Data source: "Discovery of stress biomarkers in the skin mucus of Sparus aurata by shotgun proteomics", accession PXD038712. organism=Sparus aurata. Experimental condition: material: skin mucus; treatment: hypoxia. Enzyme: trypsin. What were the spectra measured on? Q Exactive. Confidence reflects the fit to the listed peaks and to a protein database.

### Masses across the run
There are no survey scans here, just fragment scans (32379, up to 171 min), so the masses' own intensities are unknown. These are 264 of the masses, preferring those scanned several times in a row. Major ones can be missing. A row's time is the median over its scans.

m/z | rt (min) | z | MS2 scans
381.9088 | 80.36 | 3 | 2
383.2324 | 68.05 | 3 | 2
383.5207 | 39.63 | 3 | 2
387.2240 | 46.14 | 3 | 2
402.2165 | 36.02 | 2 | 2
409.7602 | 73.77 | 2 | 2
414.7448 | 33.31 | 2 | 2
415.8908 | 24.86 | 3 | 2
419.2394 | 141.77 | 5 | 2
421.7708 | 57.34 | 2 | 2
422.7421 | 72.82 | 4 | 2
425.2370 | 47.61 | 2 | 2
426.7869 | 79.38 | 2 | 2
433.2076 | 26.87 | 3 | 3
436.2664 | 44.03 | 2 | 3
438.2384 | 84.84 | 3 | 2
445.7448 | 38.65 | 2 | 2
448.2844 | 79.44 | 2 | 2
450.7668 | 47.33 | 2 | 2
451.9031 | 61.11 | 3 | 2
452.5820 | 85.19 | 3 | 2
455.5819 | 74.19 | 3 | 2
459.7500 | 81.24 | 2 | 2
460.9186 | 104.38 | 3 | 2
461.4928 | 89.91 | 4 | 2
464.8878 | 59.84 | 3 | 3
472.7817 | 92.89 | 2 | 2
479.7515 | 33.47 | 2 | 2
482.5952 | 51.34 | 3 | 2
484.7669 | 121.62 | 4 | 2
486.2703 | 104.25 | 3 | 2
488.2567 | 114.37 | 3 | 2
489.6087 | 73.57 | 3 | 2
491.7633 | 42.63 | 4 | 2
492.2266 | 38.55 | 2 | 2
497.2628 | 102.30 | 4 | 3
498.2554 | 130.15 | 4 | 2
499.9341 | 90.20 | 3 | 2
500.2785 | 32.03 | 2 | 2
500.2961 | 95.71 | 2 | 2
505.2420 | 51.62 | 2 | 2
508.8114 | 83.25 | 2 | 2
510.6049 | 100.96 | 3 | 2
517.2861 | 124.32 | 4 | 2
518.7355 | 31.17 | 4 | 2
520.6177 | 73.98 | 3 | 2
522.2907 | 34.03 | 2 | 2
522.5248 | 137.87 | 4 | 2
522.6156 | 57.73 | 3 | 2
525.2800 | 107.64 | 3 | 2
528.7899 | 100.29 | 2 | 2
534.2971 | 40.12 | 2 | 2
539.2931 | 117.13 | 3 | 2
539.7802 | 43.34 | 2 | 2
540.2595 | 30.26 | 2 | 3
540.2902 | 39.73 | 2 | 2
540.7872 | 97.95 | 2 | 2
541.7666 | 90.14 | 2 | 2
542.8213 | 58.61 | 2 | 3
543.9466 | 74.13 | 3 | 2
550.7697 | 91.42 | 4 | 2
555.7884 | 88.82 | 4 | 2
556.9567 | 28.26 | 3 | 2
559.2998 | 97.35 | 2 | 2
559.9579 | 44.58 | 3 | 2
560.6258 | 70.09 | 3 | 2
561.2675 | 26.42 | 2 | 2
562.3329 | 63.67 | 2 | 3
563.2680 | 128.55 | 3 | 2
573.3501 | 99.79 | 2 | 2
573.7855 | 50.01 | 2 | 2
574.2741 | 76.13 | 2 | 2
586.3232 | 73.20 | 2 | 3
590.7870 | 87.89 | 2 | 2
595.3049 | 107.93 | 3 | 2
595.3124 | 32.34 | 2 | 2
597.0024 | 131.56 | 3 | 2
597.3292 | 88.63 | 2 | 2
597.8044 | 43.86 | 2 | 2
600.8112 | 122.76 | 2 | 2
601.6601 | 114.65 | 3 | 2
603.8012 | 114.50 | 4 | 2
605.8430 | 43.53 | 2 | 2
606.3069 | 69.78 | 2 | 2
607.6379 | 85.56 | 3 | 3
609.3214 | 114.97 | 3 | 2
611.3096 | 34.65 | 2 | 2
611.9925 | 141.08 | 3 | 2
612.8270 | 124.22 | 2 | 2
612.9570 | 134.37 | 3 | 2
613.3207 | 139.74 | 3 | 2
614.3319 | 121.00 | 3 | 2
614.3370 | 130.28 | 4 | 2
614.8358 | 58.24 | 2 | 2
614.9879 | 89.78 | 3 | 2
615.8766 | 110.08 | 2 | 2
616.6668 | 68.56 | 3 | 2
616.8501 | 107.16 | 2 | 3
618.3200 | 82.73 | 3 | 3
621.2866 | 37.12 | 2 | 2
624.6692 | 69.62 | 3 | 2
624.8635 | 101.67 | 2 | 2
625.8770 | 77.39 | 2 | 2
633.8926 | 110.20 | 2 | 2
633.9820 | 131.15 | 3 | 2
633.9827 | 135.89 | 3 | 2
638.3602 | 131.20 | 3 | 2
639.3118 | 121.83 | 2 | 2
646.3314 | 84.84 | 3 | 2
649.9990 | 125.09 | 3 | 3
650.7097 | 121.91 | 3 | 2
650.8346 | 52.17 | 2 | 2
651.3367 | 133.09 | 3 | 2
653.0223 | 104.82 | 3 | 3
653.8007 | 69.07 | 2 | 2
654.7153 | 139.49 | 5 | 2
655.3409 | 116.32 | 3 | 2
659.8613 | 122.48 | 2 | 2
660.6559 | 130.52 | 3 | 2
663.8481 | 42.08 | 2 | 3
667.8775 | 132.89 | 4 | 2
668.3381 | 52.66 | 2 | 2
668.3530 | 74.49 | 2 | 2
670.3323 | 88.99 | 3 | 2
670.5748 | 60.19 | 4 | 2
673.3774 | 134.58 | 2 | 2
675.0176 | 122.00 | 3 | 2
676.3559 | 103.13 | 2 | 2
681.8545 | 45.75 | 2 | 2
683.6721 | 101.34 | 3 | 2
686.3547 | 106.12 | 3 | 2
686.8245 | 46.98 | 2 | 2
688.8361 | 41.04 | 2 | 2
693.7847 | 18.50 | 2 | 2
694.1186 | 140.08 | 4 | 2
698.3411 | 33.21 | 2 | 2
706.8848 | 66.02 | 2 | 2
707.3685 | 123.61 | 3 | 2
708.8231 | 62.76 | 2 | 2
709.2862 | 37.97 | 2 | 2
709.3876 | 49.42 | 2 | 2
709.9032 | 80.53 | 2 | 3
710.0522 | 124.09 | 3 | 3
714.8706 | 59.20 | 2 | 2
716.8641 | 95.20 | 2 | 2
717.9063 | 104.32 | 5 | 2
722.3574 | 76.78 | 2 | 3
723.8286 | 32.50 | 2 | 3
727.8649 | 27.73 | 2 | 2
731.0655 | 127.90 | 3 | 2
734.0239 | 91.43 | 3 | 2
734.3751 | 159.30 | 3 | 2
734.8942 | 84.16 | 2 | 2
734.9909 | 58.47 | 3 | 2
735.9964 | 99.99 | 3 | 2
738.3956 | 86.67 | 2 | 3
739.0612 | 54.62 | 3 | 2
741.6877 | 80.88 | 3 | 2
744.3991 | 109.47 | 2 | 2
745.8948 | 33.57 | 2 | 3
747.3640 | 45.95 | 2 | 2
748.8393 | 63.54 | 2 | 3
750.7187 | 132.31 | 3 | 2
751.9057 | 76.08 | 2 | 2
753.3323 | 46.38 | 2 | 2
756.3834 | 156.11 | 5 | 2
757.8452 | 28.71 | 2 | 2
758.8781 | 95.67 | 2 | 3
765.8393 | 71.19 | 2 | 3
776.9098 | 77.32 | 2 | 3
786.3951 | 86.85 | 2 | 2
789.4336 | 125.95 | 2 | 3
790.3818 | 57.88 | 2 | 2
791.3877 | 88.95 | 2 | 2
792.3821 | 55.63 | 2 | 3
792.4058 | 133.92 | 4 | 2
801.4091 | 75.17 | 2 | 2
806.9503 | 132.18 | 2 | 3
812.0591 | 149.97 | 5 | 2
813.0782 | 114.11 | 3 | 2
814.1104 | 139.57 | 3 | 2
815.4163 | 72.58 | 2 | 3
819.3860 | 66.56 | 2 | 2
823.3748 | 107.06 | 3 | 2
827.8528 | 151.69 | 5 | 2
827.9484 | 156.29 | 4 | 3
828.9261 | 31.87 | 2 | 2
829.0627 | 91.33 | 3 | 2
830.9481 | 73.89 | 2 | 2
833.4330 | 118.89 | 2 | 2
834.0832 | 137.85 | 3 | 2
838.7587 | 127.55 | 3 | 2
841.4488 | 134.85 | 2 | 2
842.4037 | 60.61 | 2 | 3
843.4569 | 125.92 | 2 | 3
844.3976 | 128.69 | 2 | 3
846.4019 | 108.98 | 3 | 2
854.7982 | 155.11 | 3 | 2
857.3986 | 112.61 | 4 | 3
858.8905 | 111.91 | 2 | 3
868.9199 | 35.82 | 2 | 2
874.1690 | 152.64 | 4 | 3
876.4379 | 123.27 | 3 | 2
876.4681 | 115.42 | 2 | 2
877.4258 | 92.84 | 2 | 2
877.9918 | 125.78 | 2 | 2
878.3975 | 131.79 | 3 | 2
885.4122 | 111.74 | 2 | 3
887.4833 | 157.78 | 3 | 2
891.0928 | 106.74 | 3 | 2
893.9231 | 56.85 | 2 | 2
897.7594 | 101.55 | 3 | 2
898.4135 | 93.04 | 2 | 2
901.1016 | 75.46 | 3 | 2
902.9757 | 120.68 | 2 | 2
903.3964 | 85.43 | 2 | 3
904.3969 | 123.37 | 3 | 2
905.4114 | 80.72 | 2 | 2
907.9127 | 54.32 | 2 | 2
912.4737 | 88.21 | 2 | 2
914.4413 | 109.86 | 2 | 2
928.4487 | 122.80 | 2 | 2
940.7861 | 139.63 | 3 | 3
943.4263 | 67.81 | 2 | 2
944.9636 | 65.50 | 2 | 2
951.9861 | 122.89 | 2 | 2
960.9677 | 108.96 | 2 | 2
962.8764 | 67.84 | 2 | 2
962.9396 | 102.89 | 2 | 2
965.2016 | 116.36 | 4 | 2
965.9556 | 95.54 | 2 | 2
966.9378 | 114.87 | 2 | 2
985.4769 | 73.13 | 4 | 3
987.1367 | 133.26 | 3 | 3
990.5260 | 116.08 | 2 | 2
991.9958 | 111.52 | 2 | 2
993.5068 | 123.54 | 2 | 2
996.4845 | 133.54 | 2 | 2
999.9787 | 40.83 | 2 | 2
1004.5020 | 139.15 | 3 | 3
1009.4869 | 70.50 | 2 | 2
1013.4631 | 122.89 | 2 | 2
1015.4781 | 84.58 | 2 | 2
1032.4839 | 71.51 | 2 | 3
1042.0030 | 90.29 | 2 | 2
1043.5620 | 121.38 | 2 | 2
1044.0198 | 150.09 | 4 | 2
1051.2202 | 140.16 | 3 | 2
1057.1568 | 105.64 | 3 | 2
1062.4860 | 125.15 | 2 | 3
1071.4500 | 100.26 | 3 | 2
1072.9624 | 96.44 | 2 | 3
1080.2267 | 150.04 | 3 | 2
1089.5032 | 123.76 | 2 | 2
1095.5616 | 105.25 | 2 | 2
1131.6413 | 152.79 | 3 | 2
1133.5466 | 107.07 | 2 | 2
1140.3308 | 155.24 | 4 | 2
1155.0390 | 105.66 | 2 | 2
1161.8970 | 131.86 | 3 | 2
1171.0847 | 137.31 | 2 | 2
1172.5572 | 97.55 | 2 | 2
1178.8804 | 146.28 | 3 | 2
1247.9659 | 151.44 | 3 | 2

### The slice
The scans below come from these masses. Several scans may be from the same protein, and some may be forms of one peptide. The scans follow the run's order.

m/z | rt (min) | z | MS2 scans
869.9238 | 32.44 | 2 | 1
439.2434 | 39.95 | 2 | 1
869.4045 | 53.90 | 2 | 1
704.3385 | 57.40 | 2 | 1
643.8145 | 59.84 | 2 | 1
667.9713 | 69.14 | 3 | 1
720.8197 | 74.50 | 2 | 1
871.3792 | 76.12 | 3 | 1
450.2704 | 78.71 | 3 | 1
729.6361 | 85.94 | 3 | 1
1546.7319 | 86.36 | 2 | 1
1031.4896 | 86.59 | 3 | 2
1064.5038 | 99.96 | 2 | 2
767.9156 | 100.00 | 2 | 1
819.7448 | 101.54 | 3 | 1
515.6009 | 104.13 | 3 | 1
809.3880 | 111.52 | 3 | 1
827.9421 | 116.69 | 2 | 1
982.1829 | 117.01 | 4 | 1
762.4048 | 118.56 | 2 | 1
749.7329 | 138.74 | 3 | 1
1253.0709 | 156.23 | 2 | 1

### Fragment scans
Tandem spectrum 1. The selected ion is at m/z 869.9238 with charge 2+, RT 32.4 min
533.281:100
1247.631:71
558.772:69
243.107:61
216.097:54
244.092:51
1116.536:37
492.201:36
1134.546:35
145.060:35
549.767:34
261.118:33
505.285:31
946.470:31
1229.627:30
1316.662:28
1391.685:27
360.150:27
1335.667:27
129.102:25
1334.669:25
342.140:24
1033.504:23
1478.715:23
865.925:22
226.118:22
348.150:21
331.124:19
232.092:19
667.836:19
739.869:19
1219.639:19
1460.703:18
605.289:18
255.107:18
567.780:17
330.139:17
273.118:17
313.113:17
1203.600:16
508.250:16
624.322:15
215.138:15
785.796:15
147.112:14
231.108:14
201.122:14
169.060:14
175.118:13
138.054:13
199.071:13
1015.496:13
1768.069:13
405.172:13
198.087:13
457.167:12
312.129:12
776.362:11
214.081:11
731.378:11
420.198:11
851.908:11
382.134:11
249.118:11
Peptide call: IGPQHPTTNSTLSGSQGG (confidence 99%)
Protein: RAB2A, member RAS oncogene family (RAB2A, A0A671XT78)
Labelled peaks: 261.118 [y3], 348.150 [y4], 405.172 [y5], 492.201 [y6], 605.289 [y7], 533.281 [b5], 731.378 [b7], 946.470 [b9], 1033.504 [b10], 1134.546 [b11], 567.780 [b11(2+)], 1247.631 [b12], 624.322 [b12(2+)], 1334.669 [b13], 667.836 [b13(2+)], 1391.685 [b14], 1478.715 [b15], 739.869 [b15(2+)], 243.107 [y3-H2O], 244.092 [y3-NH3], 330.139 [y4-H2O], 331.124 [y4-NH3], 1015.496 [b10-H2O], 508.250 [b10-H2O(2+)], 1116.536 [b11-H2O], 558.772 [b11-H2O(2+)], 1229.627 [b12-H2O], 1316.662 [b13-H2O], 1460.703 [b15-H2O], 505.285 [a5], 1219.639 [a12], 145.060 [int. SG], 198.087 [int. TN-H2O], 201.122 [int. LS], 214.081 [int. SGS-H2O], 215.138 [int. TL], 216.097 [int. TN], 226.118 [int. PQ], 232.092 [int. SGS], 255.107 [int. GSQ-H2O], 273.118 [int. GSQ], 360.150 [int. SGSQ], 420.198 [int. GPQH], 1335.667 [b13+i]

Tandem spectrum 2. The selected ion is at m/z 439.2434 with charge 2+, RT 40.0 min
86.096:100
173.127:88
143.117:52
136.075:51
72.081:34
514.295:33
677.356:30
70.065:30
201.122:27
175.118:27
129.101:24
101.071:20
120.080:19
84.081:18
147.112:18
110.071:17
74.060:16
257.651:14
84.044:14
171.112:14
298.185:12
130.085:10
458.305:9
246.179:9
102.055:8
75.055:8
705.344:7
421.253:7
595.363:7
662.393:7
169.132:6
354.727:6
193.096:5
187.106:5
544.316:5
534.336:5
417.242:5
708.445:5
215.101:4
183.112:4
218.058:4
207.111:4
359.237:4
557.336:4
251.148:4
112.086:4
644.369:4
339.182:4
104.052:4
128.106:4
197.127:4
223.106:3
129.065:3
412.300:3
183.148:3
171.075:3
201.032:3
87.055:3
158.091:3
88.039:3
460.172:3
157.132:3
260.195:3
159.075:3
Peptide call: TVYPLER (confidence 90%)
Protein: LIM domain and actin-binding protein 1-like (LOC115584052, A0A671YEX2)
Labelled peaks: 175.118 [y1], 417.242 [y3], 514.295 [y4], 257.651 [y4(2+)], 677.356 [y5], 339.182 [y5(2+)], 201.122 [b2], 158.091 [y1-NH3], 183.112 [b2-H2O], 74.060 [a1], 173.127 [a2], 70.065 [immonium P], 72.081 [immonium V], 84.044 [immonium E-H2O], 86.096 [immonium L/I], 102.055 [immonium E], 112.086 [immonium R-NH3], 136.075 [immonium Y]

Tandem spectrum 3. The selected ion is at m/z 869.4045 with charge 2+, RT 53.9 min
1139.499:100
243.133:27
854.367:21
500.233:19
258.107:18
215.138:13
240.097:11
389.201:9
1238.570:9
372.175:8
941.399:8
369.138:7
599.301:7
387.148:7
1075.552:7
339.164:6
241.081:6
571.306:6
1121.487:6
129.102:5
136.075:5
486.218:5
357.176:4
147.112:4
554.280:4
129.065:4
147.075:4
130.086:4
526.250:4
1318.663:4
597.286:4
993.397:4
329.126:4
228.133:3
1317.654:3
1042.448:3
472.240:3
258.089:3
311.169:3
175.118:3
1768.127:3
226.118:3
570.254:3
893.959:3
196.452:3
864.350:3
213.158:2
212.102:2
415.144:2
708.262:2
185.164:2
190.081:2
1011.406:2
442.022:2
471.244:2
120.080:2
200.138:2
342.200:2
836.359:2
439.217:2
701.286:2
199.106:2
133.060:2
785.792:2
Peptide call: LEEQVPTSPC(cam)ASYEK (confidence 99%)
Protein: LIM domain and actin-binding protein 1-like (LOC115584052, A0A671YEX2)
Labelled peaks: 147.112 [y1], 439.217 [y3], 526.250 [y4], 597.286 [y5], 854.367 [y7], 941.399 [y8], 1042.448 [y9], 1139.499 [y10], 570.254 [y10(2+)], 1238.570 [y11], 243.133 [b2], 372.175 [b3], 500.233 [b4], 599.301 [b5], 129.102 [y1-H2O], 130.086 [y1-NH3], 836.359 [y7-H2O], 1121.487 [y10-H2O], 215.138 [a2], 472.240 [a4], 571.306 [a5], 199.106 [int. PT], 200.138 [int. QV-CO], 228.133 [int. QV], 240.097 [int. EQ-H2O], 258.089 [int. PC(cam)], 258.107 [int. EQ], 329.126 [int. PC(cam)A], 339.164 [int. EQV-H2O], 357.176 [int. EQV], 369.138 [int. EEQ-H2O], 387.148 [int. EEQ], 486.218 [int. EEQV], 708.262 [int. PC(cam)ASYE], 136.075 [immonium Y]

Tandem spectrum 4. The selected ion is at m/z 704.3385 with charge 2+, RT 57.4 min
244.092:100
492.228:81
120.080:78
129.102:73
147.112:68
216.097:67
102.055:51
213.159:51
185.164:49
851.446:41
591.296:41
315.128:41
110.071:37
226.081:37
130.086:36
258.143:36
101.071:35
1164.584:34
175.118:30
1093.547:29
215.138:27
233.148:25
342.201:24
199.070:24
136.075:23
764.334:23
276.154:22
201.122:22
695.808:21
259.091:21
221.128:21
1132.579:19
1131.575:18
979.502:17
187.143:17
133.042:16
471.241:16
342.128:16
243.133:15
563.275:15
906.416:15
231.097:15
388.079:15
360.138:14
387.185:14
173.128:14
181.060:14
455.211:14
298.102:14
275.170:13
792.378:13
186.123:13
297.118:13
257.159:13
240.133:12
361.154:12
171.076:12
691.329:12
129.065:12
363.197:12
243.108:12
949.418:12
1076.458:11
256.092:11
Peptide call: NEANQFLVSEEK (confidence 99%)
Protein: X-ray repair cross-complementing protein 5 (XRCC5, A0A671Z2U8)
Labelled peaks: 147.112 [y1], 276.154 [y2], 492.228 [y4], 591.296 [y5], 851.446 [y7], 979.502 [y8], 1093.547 [y9], 1164.584 [y10], 244.092 [b2], 315.128 [b3], 129.102 [y1-H2O], 130.086 [y1-NH3], 258.143 [y2-H2O], 387.185 [y3-H2O], 226.081 [b2-H2O], 297.118 [b3-H2O], 298.102 [b3-NH3], 216.097 [a2], 185.164 [int. LV-CO], 213.159 [int. LV], 231.097 [int. EE-CO], 243.108 [int. NQ], 259.091 [int. EE], 101.071 [immonium Q], 102.055 [immonium E], 120.080 [immonium F]

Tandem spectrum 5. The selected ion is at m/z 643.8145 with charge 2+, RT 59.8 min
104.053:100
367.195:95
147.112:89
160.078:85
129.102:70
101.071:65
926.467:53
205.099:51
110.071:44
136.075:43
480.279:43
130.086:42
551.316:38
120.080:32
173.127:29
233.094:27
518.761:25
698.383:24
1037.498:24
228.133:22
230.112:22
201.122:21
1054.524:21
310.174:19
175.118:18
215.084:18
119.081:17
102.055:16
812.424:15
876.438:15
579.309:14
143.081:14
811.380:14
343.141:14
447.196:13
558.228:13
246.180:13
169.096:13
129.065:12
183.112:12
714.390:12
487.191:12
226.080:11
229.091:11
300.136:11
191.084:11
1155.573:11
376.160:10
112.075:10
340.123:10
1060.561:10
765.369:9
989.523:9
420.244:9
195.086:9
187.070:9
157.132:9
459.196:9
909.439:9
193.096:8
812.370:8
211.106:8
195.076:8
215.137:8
Peptide call: MTQNNFAIGYK (confidence 99%)
Protein: Non-selective voltage-gated ion channel VDAC2 (VDAC2, A0A671X7H7)
Labelled peaks: 147.112 [y1], 310.174 [y2], 367.195 [y3], 480.279 [y4], 551.316 [y5], 698.383 [y6], 812.424 [y7], 926.467 [y8], 1054.524 [y9], 1155.573 [y10], 233.094 [b2], 129.102 [y1-H2O], 130.086 [y1-NH3], 909.439 [y8-NH3], 1037.498 [y9-NH3], 215.084 [b2-H2O], 343.141 [b3-H2O], 205.099 [a2], 229.091 [int. NN], 230.112 [int. TQ], 376.160 [int. NNF], 447.196 [int. NNFA], 101.071 [immonium Q], 104.053 [immonium M], 120.080 [immonium F], 136.075 [immonium Y]

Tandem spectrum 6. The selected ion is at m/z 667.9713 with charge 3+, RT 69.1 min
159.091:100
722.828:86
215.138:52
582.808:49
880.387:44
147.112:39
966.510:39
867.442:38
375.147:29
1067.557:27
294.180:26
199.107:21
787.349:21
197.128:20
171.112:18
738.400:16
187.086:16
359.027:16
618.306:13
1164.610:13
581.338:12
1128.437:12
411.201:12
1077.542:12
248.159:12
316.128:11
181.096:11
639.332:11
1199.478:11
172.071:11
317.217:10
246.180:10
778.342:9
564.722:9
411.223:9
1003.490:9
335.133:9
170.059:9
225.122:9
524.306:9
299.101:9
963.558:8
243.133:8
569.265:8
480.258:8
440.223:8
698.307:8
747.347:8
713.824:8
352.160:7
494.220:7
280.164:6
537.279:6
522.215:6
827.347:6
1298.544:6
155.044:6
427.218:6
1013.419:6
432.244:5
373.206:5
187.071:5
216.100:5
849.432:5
Peptide call: ELWEPRADEEEGEDAVK (confidence 99%)
Protein: LIM domain and actin-binding protein 1-like (LOC115584052, A0A671YEX2)
Labelled peaks: 147.112 [y1], 246.180 [y2], 317.217 [y3], 432.244 [y4], 618.306 [y6], 747.347 [y7], 722.828 [y13(2+)], 787.349 [y14(2+)], 880.387 [y15(2+)], 243.133 [b2], 494.220 [y9-H2O(2+)], 713.824 [y13-H2O(2+)], 778.342 [y14-H2O(2+)], 225.122 [b2-H2O], 411.201 [b3-H2O], 215.138 [a2], 171.112 [int. AV], 187.071 [int. AD], 316.128 [int. WE], 440.223 [int. PRAD], 569.265 [int. PRADE], 698.307 [int. PRADEE], 159.091 [immonium W]
Probable second peptide in the scan: GNPTVEVDLYTK, charge 2, m/z 668.34; its peaks: 172.071 [b2], 248.159 [y2], 411.223 [y3], 524.306 [y4], 639.332 [y5], 738.400 [y6], 867.442 [y7], 966.510 [y8], 1067.557 [y9], 1164.610 [y10]

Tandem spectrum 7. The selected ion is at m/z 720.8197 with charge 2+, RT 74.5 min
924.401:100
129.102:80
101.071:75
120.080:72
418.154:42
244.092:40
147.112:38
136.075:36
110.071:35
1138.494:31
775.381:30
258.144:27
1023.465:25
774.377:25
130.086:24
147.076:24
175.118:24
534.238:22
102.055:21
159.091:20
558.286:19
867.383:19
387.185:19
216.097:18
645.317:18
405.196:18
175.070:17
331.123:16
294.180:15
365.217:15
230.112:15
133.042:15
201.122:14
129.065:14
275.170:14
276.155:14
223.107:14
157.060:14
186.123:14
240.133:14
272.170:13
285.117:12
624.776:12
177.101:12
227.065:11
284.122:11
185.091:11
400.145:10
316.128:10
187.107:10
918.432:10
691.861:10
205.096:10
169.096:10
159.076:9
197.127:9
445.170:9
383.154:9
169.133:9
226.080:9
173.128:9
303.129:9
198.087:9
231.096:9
Peptide call: SSQDVGFWEEEK (confidence 99%)
Protein: LIM domain and actin-binding protein 1-like (LOC115584052, A0A671YEX2)
Labelled peaks: 147.112 [y1], 276.155 [y2], 405.196 [y3], 534.238 [y4], 867.383 [y6], 924.401 [y7], 1023.465 [y8], 1138.494 [y9], 175.070 [b2], 303.129 [b3], 418.154 [b4], 129.102 [y1-H2O], 130.086 [y1-NH3], 258.144 [y2-H2O], 387.185 [y3-H2O], 624.776 [y10-H2O(2+)], 157.060 [b2-H2O], 285.117 [b3-H2O], 400.145 [b4-H2O], 147.076 [a2], 177.101 [int. GF-CO], 198.087 [int. SQ-H2O], 205.096 [int. GF], 216.097 [int. SQ], 244.092 [int. QD], 316.128 [int. WE], 331.123 [int. SQD], 445.170 [int. WEE], 101.071 [immonium Q], 102.055 [immonium E], 120.080 [immonium F], 159.091 [immonium W]

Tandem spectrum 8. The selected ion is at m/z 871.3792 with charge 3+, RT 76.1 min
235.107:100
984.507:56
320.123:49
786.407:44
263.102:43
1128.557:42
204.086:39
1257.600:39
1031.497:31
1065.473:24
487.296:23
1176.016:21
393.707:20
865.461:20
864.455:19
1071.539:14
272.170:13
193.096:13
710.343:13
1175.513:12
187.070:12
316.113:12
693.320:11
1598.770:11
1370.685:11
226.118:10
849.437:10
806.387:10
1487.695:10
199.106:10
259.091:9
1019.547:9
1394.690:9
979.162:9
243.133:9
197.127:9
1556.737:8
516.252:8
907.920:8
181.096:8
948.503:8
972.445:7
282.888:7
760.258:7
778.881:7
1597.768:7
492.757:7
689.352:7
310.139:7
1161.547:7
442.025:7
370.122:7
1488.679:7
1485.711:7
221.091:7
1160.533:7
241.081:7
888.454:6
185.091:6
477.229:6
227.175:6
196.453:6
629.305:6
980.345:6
Peptide call: DFGYGEEEEADIEGSPTPSDSKPR (confidence 99%)
Protein: Ras-related GTP-binding protein (rragca, A0A671WAA9)
Labelled peaks: 272.170 [y2], 487.296 [y4], 689.352 [y6], 786.407 [y7], 393.707 [y7(2+)], 984.507 [y9], 492.757 [y9(2+)], 1071.539 [y10], 1128.557 [y11], 1257.600 [y12], 629.305 [y12(2+)], 1370.685 [y13], 1485.711 [y14], 1556.737 [y15], 778.881 [y15(2+)], 907.920 [y17(2+)], 972.445 [y18(2+)], 1065.473 [y20(2+)], 1175.513 [y22(2+)], 263.102 [b2], 320.123 [b3], 235.107 [a2], 181.096 [int. PT-H2O], 185.091 [int. SP], 187.070 [int. GE], 193.096 [int. GY-CO], 199.106 [int. PT], 221.091 [int. GY], 241.081 [int. EE-H2O], 243.133 [int. IE], 259.091 [int. EE], 316.113 [int. GEE], 1176.016 [y22(2+)+i]

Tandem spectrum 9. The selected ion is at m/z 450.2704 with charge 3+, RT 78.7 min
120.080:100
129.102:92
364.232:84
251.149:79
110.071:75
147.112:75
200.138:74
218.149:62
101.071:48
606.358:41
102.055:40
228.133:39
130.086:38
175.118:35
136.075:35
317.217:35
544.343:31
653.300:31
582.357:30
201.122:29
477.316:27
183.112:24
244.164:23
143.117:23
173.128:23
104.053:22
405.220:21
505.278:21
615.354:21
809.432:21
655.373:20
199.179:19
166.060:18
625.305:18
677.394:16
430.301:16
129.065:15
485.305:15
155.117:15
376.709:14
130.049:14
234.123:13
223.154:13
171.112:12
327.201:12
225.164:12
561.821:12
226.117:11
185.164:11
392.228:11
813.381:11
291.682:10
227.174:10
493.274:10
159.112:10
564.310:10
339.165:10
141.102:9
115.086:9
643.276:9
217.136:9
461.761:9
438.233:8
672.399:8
Peptide call: IHLLEAQNLVAK (confidence 99%)
Protein: Extended synaptotagmin 1 (ESYT1, A0A671Y6R8)
Labelled peaks: 147.112 [y1], 218.149 [y2], 317.217 [y3], 159.112 [y3(2+)], 430.301 [y4], 544.343 [y5], 672.399 [y6], 251.149 [b2], 364.232 [b3], 477.316 [b4], 606.358 [b5], 677.394 [b6], 129.102 [y1-H2O], 130.086 [y1-NH3], 200.138 [y2-H2O], 201.122 [y2-NH3], 655.373 [y6-NH3], 223.154 [a2], 327.201 [int. NLV], 493.274 [int. HLLE], 101.071 [immonium Q], 102.055 [immonium E], 110.071 [immonium H]

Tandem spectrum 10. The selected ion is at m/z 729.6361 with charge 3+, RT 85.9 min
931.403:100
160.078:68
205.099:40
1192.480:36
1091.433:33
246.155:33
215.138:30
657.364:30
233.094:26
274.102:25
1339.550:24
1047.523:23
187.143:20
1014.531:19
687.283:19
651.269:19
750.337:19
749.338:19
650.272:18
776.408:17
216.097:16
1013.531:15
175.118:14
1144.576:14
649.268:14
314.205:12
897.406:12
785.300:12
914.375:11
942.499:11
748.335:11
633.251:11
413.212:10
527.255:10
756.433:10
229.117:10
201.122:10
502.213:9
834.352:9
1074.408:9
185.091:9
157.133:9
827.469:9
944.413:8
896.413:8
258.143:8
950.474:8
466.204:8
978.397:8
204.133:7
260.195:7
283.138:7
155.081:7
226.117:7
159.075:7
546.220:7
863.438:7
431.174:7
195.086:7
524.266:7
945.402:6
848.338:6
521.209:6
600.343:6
Peptide call: MTGDLDSQFTC(cam)PFC(cam)NHEK (confidence 99%)
Protein: Transcription elongation factor 1 homolog (ELOF1, A0A671U0B9)
Labelled peaks: 413.212 [y3], 527.255 [y4], 687.283 [y5], 834.352 [y6], 931.403 [y7], 466.204 [y7(2+)], 1091.433 [y8], 546.220 [y8(2+)], 1192.480 [y9], 1339.550 [y10], 233.094 [b2], 633.251 [b6], 848.338 [b8], 258.143 [y2-H2O], 914.375 [y7-NH3], 1074.408 [y8-NH3], 205.099 [a2], 274.102 [int. TGD], 431.174 [int. DLDS], 785.300 [int. PFC(cam)NHE]

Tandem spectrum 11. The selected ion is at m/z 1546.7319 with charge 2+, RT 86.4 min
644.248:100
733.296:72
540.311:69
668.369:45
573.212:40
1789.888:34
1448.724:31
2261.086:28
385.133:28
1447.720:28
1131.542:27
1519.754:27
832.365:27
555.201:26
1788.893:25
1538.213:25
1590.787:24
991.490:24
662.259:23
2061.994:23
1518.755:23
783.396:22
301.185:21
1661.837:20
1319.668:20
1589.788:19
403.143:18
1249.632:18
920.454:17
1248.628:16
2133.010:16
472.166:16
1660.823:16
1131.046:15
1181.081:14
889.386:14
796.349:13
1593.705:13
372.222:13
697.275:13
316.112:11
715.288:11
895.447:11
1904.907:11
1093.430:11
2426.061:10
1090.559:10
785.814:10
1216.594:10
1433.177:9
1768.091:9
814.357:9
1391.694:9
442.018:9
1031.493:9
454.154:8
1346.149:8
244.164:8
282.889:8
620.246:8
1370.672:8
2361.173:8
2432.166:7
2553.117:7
Peptide call: (ac)-ADSSSTAAVGAAGTDGAAAAGAAGTVAHDGAPAAGPK (confidence 99%)
Protein: Mitogen-activated protein kinase (MAPK3, A0A671UCI2)
Labelled peaks: 244.164 [y2], 301.185 [y3], 372.222 [y4], 540.311 [y6], 668.369 [y8], 783.396 [y9], 920.454 [y10], 991.490 [y11], 1090.559 [y12], 1248.628 [y14], 1319.668 [y15], 1447.720 [y17], 1518.755 [y18], 1589.788 [y19], 1660.823 [y20], 1788.893 [y22], 2061.994 [y25], 1031.493 [y25(2+)], 2133.010 [y26], 2261.086 [y28], 1131.046 [y28(2+)], 316.112 [b3], 403.143 [b4], 662.259 [b7], 733.296 [b8], 832.365 [b9], 889.386 [b10], 2553.117 [b31], 385.133 [b4-H2O], 472.166 [b5-H2O], 573.212 [b6-H2O], 644.248 [b7-H2O], 715.288 [b8-H2O], 814.357 [b9-H2O], 1538.213 [prec-NH3(2+)], 1131.542 [y28(2+)+i], 1249.632 [y14+i], 1448.724 [y17+i], 1519.754 [y18+i], 1590.787 [y19+i], 1661.837 [y20+i], 1789.888 [y22+i]

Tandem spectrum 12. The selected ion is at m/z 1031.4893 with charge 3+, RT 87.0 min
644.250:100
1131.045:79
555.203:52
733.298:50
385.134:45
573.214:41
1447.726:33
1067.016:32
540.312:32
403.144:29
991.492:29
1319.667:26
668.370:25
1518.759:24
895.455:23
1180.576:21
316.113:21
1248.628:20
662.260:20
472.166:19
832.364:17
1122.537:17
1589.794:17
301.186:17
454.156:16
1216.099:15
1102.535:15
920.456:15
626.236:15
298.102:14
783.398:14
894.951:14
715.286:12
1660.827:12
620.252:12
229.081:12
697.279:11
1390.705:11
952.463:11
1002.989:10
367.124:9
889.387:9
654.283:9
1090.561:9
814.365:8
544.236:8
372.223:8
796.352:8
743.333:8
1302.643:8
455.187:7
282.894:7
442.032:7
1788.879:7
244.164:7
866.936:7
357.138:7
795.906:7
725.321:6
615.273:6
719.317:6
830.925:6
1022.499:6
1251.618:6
The same neutral mass as scan 11, in a different charge state. Recurring here: that scan's y14, y15, y17, y18, y19, y20, y22 and y28(2+).
Peptide call: (ac)-ADSSSTAAVGAAGTDGAAAAGAAGTVAHDGAPAAGPK (confidence 99%)
Protein: Mitogen-activated protein kinase (MAPK3, A0A671UCI2)
Labelled peaks: 244.164 [y2], 301.186 [y3], 372.223 [y4], 540.312 [y6], 668.370 [y8], 783.398 [y9], 920.456 [y10], 991.492 [y11], 1090.561 [y12], 1248.628 [y14], 1319.667 [y15], 1390.705 [y16], 1447.726 [y17], 1518.759 [y18], 1589.794 [y19], 1660.827 [y20], 830.925 [y20(2+)], 1788.879 [y22], 894.951 [y22(2+)], 952.463 [y23(2+)], 1002.989 [y24(2+)], 1067.016 [y26(2+)], 1102.535 [y27(2+)], 1131.045 [y28(2+)], 1180.576 [y29(2+)], 1216.099 [y30(2+)], 1251.618 [y31(2+)], 229.081 [b2], 316.113 [b3], 403.144 [b4], 662.260 [b7], 733.298 [b8], 832.364 [b9], 889.387 [b10], 1302.643 [y15-NH3], 1022.499 [y25-H2O(2+)], 1122.537 [y28-NH3(2+)], 298.102 [b3-H2O], 385.134 [b4-H2O], 472.166 [b5-H2O], 573.214 [b6-H2O], 644.250 [b7-H2O], 715.286 [b8-H2O], 895.455 [y22(2+)+i]

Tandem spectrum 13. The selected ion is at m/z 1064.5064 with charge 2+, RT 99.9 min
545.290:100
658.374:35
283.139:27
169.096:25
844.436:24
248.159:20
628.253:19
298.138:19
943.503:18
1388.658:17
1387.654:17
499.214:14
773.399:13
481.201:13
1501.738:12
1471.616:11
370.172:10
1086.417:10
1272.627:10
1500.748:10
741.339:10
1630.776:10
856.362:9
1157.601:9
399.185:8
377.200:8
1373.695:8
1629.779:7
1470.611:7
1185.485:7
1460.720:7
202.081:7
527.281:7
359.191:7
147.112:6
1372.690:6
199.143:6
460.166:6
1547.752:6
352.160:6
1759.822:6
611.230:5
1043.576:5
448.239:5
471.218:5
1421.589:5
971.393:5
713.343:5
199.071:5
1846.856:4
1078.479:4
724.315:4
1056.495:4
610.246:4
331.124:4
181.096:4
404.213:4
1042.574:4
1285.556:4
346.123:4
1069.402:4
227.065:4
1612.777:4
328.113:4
Peptide call: PANSEELDDDVVADLPAETK (confidence 90%)
Protein: Calpain-1 catalytic subunit (CAPN1, A0A671V5F1)
Labelled peaks: 147.112 [y1], 248.159 [y2], 377.200 [y3], 448.239 [y4], 545.290 [y5], 658.374 [y6], 773.399 [y7], 844.436 [y8], 943.503 [y9], 1042.574 [y10], 1157.601 [y11], 1272.627 [y12], 1387.654 [y13], 1500.748 [y14], 1629.779 [y15], 169.096 [b2], 283.139 [b3], 370.172 [b4], 499.214 [b5], 628.253 [b6], 741.339 [b7], 856.362 [b8], 971.393 [b9], 1086.417 [b10], 1185.485 [b11], 1470.611 [b14], 359.191 [y3-H2O], 527.281 [y5-H2O], 352.160 [b4-H2O], 481.201 [b5-H2O], 610.246 [b6-H2O], 611.230 [b6-NH3], 724.315 [b7-NH3], 1069.402 [b10-NH3], 471.218 [a5], 713.343 [a7], 199.143 [int. VV], 202.081 [int. NS], 298.138 [int. PAE], 328.113 [int. SEE-H2O], 331.124 [int. NSE], 346.123 [int. SEE], 399.185 [int. PAET], 460.166 [int. NSEE], 1388.658 [y13+i], 1471.616 [b14+i], 1630.776 [y15+i]

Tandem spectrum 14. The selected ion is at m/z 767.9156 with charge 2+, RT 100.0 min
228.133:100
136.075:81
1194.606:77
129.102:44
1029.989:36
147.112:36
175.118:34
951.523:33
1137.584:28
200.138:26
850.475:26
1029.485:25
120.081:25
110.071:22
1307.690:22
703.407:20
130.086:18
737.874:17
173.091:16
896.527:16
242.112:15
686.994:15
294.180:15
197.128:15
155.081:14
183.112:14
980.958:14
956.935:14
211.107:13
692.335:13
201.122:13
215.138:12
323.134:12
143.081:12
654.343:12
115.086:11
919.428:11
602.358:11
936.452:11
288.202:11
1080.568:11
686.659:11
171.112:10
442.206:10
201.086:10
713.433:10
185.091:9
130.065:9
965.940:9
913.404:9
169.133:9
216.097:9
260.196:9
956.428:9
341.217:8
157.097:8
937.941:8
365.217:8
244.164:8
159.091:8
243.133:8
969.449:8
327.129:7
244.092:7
Peptide call: INIGGETFTSQVIR (confidence 99%)
Protein: Extended synaptotagmin 1 (ESYT1, A0A671Y6R8)
Labelled peaks: 175.118 [y1], 288.202 [y2], 602.358 [y5], 703.407 [y6], 850.475 [y7], 951.523 [y8], 1080.568 [y9], 1137.584 [y10], 1194.606 [y11], 1307.690 [y12], 654.343 [y12(2+)], 228.133 [b2], 341.217 [b3], 211.107 [b2-NH3], 200.138 [a2], 244.092 [int. GGE], 120.081 [immonium F]

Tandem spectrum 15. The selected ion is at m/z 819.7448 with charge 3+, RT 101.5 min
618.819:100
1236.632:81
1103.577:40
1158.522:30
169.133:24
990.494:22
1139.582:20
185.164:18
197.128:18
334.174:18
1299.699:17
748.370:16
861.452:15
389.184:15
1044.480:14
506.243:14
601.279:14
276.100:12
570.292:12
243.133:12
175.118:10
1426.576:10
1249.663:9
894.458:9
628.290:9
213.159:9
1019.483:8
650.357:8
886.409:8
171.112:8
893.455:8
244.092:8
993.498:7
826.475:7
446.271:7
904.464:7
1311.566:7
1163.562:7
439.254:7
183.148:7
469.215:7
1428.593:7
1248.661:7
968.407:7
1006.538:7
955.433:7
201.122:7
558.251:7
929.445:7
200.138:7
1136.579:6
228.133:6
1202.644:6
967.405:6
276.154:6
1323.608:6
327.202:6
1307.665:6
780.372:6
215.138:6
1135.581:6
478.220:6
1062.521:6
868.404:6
Peptide call: KVEDEPSTSANPVLELELTEEK (confidence 99%)
Protein: Pre-mRNA-splicing factor 18 (PRPF18, A0A671Y6Q3)
Labelled peaks: 276.154 [y2], 506.243 [y4], 748.370 [y6], 861.452 [y7], 990.494 [y8], 1103.577 [y9], 1202.644 [y10], 1299.699 [y11], 650.357 [y11(2+)], 993.498 [y18(2+)], 601.279 [b5], 886.409 [b8], 1044.480 [b10], 1158.522 [b11], 628.290 [b12(2+)], 868.404 [b8-H2O], 955.433 [b9-H2O], 478.220 [b9-H2O(2+)], 439.254 [int. PVLE], 558.251 [int. PSTSAN]

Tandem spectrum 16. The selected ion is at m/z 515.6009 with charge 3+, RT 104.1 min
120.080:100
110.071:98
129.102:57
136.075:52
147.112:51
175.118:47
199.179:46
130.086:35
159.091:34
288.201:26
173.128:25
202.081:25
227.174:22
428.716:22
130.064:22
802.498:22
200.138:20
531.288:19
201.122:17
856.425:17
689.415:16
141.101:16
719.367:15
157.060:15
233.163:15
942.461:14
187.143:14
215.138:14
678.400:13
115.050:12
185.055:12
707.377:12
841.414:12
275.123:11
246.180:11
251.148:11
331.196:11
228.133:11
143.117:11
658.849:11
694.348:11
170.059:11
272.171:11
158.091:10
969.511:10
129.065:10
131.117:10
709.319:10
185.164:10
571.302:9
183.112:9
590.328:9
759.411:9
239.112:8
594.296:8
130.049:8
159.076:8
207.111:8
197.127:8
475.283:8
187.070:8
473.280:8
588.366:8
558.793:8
Peptide call: SNNIFLHEGWTVK (confidence 99%)
Protein: non-specific serine/threonine protein kinase (ARAF, A0A671UW21)
Labelled peaks: 147.112 [y1], 246.180 [y2], 590.328 [y5], 719.367 [y6], 856.425 [y7], 428.716 [y7(2+)], 969.511 [y8], 558.793 [y9(2+)], 202.081 [b2], 129.102 [y1-H2O], 130.086 [y1-NH3], 185.055 [b2-NH3], 110.071 [immonium H], 120.080 [immonium F], 159.091 [immonium W]

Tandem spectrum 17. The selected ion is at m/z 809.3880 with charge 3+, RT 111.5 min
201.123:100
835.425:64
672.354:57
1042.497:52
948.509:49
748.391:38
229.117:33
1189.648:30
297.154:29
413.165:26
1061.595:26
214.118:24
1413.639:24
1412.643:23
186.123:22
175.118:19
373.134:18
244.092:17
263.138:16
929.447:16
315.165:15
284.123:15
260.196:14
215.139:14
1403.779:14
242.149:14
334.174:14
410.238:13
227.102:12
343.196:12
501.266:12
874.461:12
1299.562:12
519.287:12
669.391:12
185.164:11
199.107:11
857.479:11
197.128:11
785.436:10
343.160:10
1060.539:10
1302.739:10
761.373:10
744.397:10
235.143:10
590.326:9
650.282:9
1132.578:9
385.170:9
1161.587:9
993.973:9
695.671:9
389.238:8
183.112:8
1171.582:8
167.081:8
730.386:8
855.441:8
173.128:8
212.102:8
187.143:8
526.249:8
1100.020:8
Peptide call: DLNPEYNERFEYALPADEIK (confidence 90%)
Protein: Extended synaptotagmin 1 (ESYT1, A0A671Y6R8)
Labelled peaks: 260.196 [y2], 389.238 [y3], 672.354 [y6], 785.436 [y7], 929.447 [y15(2+)], 993.973 [y16(2+)], 1042.497 [y17(2+)], 229.117 [b2], 343.160 [b3], 501.266 [y9-H2O(2+)], 201.123 [a2], 315.165 [a3], 284.123 [int. PAD], 413.165 [int. PADE], 526.249 [int. PADEI]
Probable second peptide in the scan: NVTLQLLSGTAGSSLR, charge 2, m/z 808.95; its peaks: 175.118 [y1], 214.118 [b2], 519.287 [y5], 590.326 [y6], 669.391 [b6], 748.391 [y8], 835.425 [y9], 948.509 [y10], 1061.595 [y11], 1189.648 [y12], 1302.739 [y13], 1403.779 [y14]

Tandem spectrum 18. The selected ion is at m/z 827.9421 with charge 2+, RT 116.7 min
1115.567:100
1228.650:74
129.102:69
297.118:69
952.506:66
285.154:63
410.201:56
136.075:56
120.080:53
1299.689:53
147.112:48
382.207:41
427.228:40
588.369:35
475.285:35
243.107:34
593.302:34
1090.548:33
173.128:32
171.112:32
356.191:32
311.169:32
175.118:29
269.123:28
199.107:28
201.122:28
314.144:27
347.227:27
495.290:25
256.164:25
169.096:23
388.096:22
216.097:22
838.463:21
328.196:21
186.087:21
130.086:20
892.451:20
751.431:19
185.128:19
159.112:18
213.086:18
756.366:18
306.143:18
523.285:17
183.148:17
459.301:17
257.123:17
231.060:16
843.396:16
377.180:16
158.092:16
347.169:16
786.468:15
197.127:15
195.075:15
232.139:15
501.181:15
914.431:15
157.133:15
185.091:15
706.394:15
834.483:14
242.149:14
Peptide call: LGNAALYNSYLQSLK (confidence 99%)
Protein: X-ray repair cross-complementing protein 5 (XRCC5, A0A671Z2U8)
Labelled peaks: 147.112 [y1], 347.227 [y3], 475.285 [y4], 588.369 [y5], 751.431 [y6], 838.463 [y7], 952.506 [y8], 1115.567 [y9], 1228.650 [y10], 1299.689 [y11], 171.112 [b2], 285.154 [b3], 356.191 [b4], 427.228 [b5], 129.102 [y1-H2O], 130.086 [y1-NH3], 410.201 [b5-NH3], 523.285 [b6-NH3], 328.196 [a4], 157.133 [int. AL-CO], 158.092 [int. NA-CO], 173.128 [int. SL-CO], 185.128 [int. AL], 186.087 [int. NA], 201.122 [int. SL], 216.097 [int. QS], 242.149 [int. LQ], 243.107 [int. GNA], 256.164 [int. AAL], 257.123 [int. NAA], 314.144 [int. GNAA], 136.075 [immonium Y]

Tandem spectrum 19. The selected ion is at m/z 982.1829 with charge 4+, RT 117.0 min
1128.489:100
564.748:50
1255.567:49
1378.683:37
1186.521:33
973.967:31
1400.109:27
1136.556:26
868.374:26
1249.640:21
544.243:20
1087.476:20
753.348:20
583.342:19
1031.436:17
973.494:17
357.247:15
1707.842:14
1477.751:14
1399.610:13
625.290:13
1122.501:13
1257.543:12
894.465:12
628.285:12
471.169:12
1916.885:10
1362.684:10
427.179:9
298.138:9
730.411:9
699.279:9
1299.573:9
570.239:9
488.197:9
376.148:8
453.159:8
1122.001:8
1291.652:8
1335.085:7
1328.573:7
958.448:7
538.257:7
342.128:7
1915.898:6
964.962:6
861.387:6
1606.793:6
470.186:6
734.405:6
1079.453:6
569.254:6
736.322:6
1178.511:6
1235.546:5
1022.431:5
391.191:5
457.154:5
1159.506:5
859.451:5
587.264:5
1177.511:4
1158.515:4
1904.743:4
Peptide call: ITASEALAHPYFAQYHDPDDEPEAEPYDQSFESR (confidence 90%)
Protein: mitogen-activated protein kinase (mapk14b, A0A671WKI9)
Labelled peaks: 391.191 [y3], 538.257 [y4], 625.290 [y5], 753.348 [y6], 868.374 [y7], 1031.436 [y8], 1128.489 [y9], 564.748 [y9(2+)], 1257.543 [y10], 1328.573 [y11], 894.465 [b9], 1915.898 [b17], 958.448 [b17(2+)], 1122.001 [b20(2+)], 1186.521 [b21(2+)], 1299.573 [b23(2+)], 1335.085 [b24(2+)], 1399.610 [b25(2+)], 736.322 [y6-NH3], 1177.511 [b21-H2O(2+)], 298.138 [int. PEA], 342.128 [int. DEP], 376.148 [int. PYD], 427.179 [int. EPEA], 457.154 [int. PDDE], 471.169 [int. DEPE], 1122.501 [b20(2+)+i], 1400.109 [b25(2+)+i], 1916.885 [b17+i]
Probable second peptide in the scan: QETEVELYNEFPEPIK, charge 2, m/z 982.98; its peaks: 357.247 [y3], 488.197 [b4], 583.342 [y5], 587.264 [b5], 730.411 [y6], 859.451 [y7], 973.494 [y8], 1136.556 [y9], 1249.640 [y10], 1378.683 [y11], 1477.751 [y12], 1606.793 [y13], 1707.842 [y14]

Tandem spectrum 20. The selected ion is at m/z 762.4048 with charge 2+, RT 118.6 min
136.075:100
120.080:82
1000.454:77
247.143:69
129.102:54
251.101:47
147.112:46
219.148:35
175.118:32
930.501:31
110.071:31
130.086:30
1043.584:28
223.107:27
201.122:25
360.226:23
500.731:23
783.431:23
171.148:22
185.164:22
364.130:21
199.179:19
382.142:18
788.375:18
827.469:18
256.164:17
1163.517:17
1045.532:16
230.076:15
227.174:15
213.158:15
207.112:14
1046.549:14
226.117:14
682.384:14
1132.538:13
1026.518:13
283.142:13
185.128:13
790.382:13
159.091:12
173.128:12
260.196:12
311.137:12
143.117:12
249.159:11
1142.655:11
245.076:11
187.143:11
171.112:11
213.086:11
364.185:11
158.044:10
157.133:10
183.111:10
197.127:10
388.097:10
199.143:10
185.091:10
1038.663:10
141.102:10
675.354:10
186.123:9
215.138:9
Peptide call: YSMVLFTHGDLLK (confidence 90%)
Protein: GTPase IMAP family member 9-like (LOC115573202, A0A671X384)
Labelled peaks: 147.112 [y1], 260.196 [y2], 682.384 [y6], 783.431 [y7], 930.501 [y8], 1043.584 [y9], 1142.655 [y10], 251.101 [b2], 382.142 [b3], 129.102 [y1-H2O], 130.086 [y1-NH3], 364.130 [b3-H2O], 223.107 [a2], 110.071 [immonium H], 120.080 [immonium F], 136.075 [immonium Y]
Probable second peptide in the scan: FVLYPDQNGQWR, charge 2, m/z 761.88; its peaks: 175.118 [y1], 247.143 [b2], 360.226 [b3], 788.375 [y6], 1000.454 [y8], 1163.517 [y9]

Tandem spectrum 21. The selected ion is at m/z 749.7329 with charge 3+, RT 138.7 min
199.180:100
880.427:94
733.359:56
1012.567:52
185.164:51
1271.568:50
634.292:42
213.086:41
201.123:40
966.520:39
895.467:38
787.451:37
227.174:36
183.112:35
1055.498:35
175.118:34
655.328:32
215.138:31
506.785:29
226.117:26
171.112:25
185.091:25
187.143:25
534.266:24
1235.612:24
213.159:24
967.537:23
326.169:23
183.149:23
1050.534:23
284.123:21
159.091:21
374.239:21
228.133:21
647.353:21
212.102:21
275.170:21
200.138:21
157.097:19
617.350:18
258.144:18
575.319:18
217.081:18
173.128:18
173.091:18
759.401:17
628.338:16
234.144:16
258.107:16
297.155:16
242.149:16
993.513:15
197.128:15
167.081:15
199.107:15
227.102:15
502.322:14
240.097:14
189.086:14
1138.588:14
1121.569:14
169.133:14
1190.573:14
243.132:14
Peptide call: RNFTDVFIGANPQAVDLLEK (confidence 99%)
Protein: a variant or close relative of mitogen-activated protein kinase (mapk14b, A0A671WKI9)
Labelled peaks: 502.322 [y4], 617.350 [y5], 787.451 [y7], 1012.567 [y9], 506.785 [y9(2+)], 634.292 [b5], 733.359 [b6], 880.427 [b7], 993.513 [b8], 1050.534 [b9], 1121.569 [b10], 1235.612 [b11], 258.144 [y2-H2O], 242.149 [int. IGA], 297.155 [int. PQA]

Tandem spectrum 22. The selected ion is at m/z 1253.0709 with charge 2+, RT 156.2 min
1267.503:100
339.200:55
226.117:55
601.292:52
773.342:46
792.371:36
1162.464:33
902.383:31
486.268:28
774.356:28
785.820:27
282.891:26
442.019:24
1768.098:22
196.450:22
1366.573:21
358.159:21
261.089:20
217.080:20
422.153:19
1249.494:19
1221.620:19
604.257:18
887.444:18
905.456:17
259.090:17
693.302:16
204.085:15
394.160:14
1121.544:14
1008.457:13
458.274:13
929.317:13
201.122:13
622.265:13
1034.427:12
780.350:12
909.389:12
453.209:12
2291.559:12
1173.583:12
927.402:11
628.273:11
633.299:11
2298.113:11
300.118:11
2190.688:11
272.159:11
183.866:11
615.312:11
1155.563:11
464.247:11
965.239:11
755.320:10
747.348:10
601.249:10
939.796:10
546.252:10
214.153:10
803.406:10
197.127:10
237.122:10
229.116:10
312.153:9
Peptide call: GLTYEEVISFVPQLFDGDEMES (confidence 90%)
Protein: mitogen-activated protein kinase (mapk14b, A0A671WKI9)
Labelled peaks: 929.317 [y8], 1267.503 [y11], 1366.573 [y12], 272.159 [b3], 693.302 [b6], 792.371 [b7], 905.456 [b8], 217.080 [y2-H2O], 1249.494 [y11-H2O], 546.252 [b5-H2O], 774.356 [b7-H2O], 887.444 [b8-H2O], 1121.544 [b10-H2O], 339.200 [int. PQL], 358.159 [int. EEV], 394.160 [int. TYE], 422.153 [int. YEE], 486.268 [int. PQLF], 601.292 [int. PQLFD]

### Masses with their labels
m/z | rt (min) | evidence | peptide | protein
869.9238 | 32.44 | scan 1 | IGPQHPTTNSTLSGSQGG | RAB2A
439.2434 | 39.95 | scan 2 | TVYPLER | LIM domain and actin-binding protein 1-like (A0A671YEX2)
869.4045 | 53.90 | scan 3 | LEEQVPTSPC(cam)ASYEK | LIM domain and actin-binding protein 1-like (A0A671YEX2)
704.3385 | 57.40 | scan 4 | NEANQFLVSEEK | XRCC5
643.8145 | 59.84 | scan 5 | MTQNNFAIGYK | VDAC2
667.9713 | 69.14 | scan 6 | ELWEPRADEEEGEDAVK | LIM domain and actin-binding protein 1-like (A0A671YEX2)
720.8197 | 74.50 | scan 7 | SSQDVGFWEEEK | LIM domain and actin-binding protein 1-like (A0A671YEX2)
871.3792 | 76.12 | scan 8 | DFGYGEEEEADIEGSPTPSDSKPR | rragca
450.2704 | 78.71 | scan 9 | IHLLEAQNLVAK | ESYT1
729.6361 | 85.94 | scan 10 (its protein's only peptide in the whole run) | MTGDLDSQFTC(cam)PFC(cam)NHEK | ELOF1 (rests on one peptide)
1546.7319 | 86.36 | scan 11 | (ac)-ADSSSTAAVGAAGTDGAAAAGAAGTVAHDGAPAAGPK | MAPK3
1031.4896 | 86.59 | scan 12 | (ac)-ADSSSTAAVGAAGTDGAAAAGAAGTVAHDGAPAAGPK | MAPK3
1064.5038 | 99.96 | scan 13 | PANSEELDDDVVADLPAETK | CAPN1
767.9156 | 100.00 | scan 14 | INIGGETFTSQVIR | ESYT1
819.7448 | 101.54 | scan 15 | KVEDEPSTSANPVLELELTEEK | PRPF18
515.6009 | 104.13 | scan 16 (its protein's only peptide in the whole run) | SNNIFLHEGWTVK | ARAF (rests on one peptide)
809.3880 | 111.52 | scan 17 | DLNPEYNERFEYALPADEIK | ESYT1
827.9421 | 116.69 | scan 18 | LGNAALYNSYLQSLK | XRCC5
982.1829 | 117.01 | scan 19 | ITASEALAHPYFAQYHDPDDEPEAEPYDQSFESR | mapk14b
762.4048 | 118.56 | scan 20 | YSMVLFTHGDLLK | GTPase IMAP family member 9-like (A0A671X384)
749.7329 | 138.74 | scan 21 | RNFTDVFIGANPQAVDLLEK | a variant or close relative of mapk14b
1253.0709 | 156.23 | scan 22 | GLTYEEVISFVPQLFDGDEMES | mapk14b

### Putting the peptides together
- Scans 2, 3, 6 and 7: 4 peptides of LIM domain and actin-binding protein 1-like (LOC115584052, A0A671YEX2). These scans cover residues 162-176, 292-298, 359-375 and 628-639 of its 668 residues.
- Scans 4 and 18: 2 peptides of X-ray repair cross-complementing protein 5 (XRCC5, A0A671Z2U8). These scans cover residues 642-656 and 692-703 of its 725 residues.
- Scans 9, 14 and 17: 3 peptides of Extended synaptotagmin 1 (ESYT1, A0A671Y6R8). These scans cover residues 661-674, 1423-1434 and 1769-1788 of its 1841 residues.
- Scans 19, 21 and 22: 3 peptides of mitogen-activated protein kinase (mapk14b, A0A671WKI9) or of its close relatives.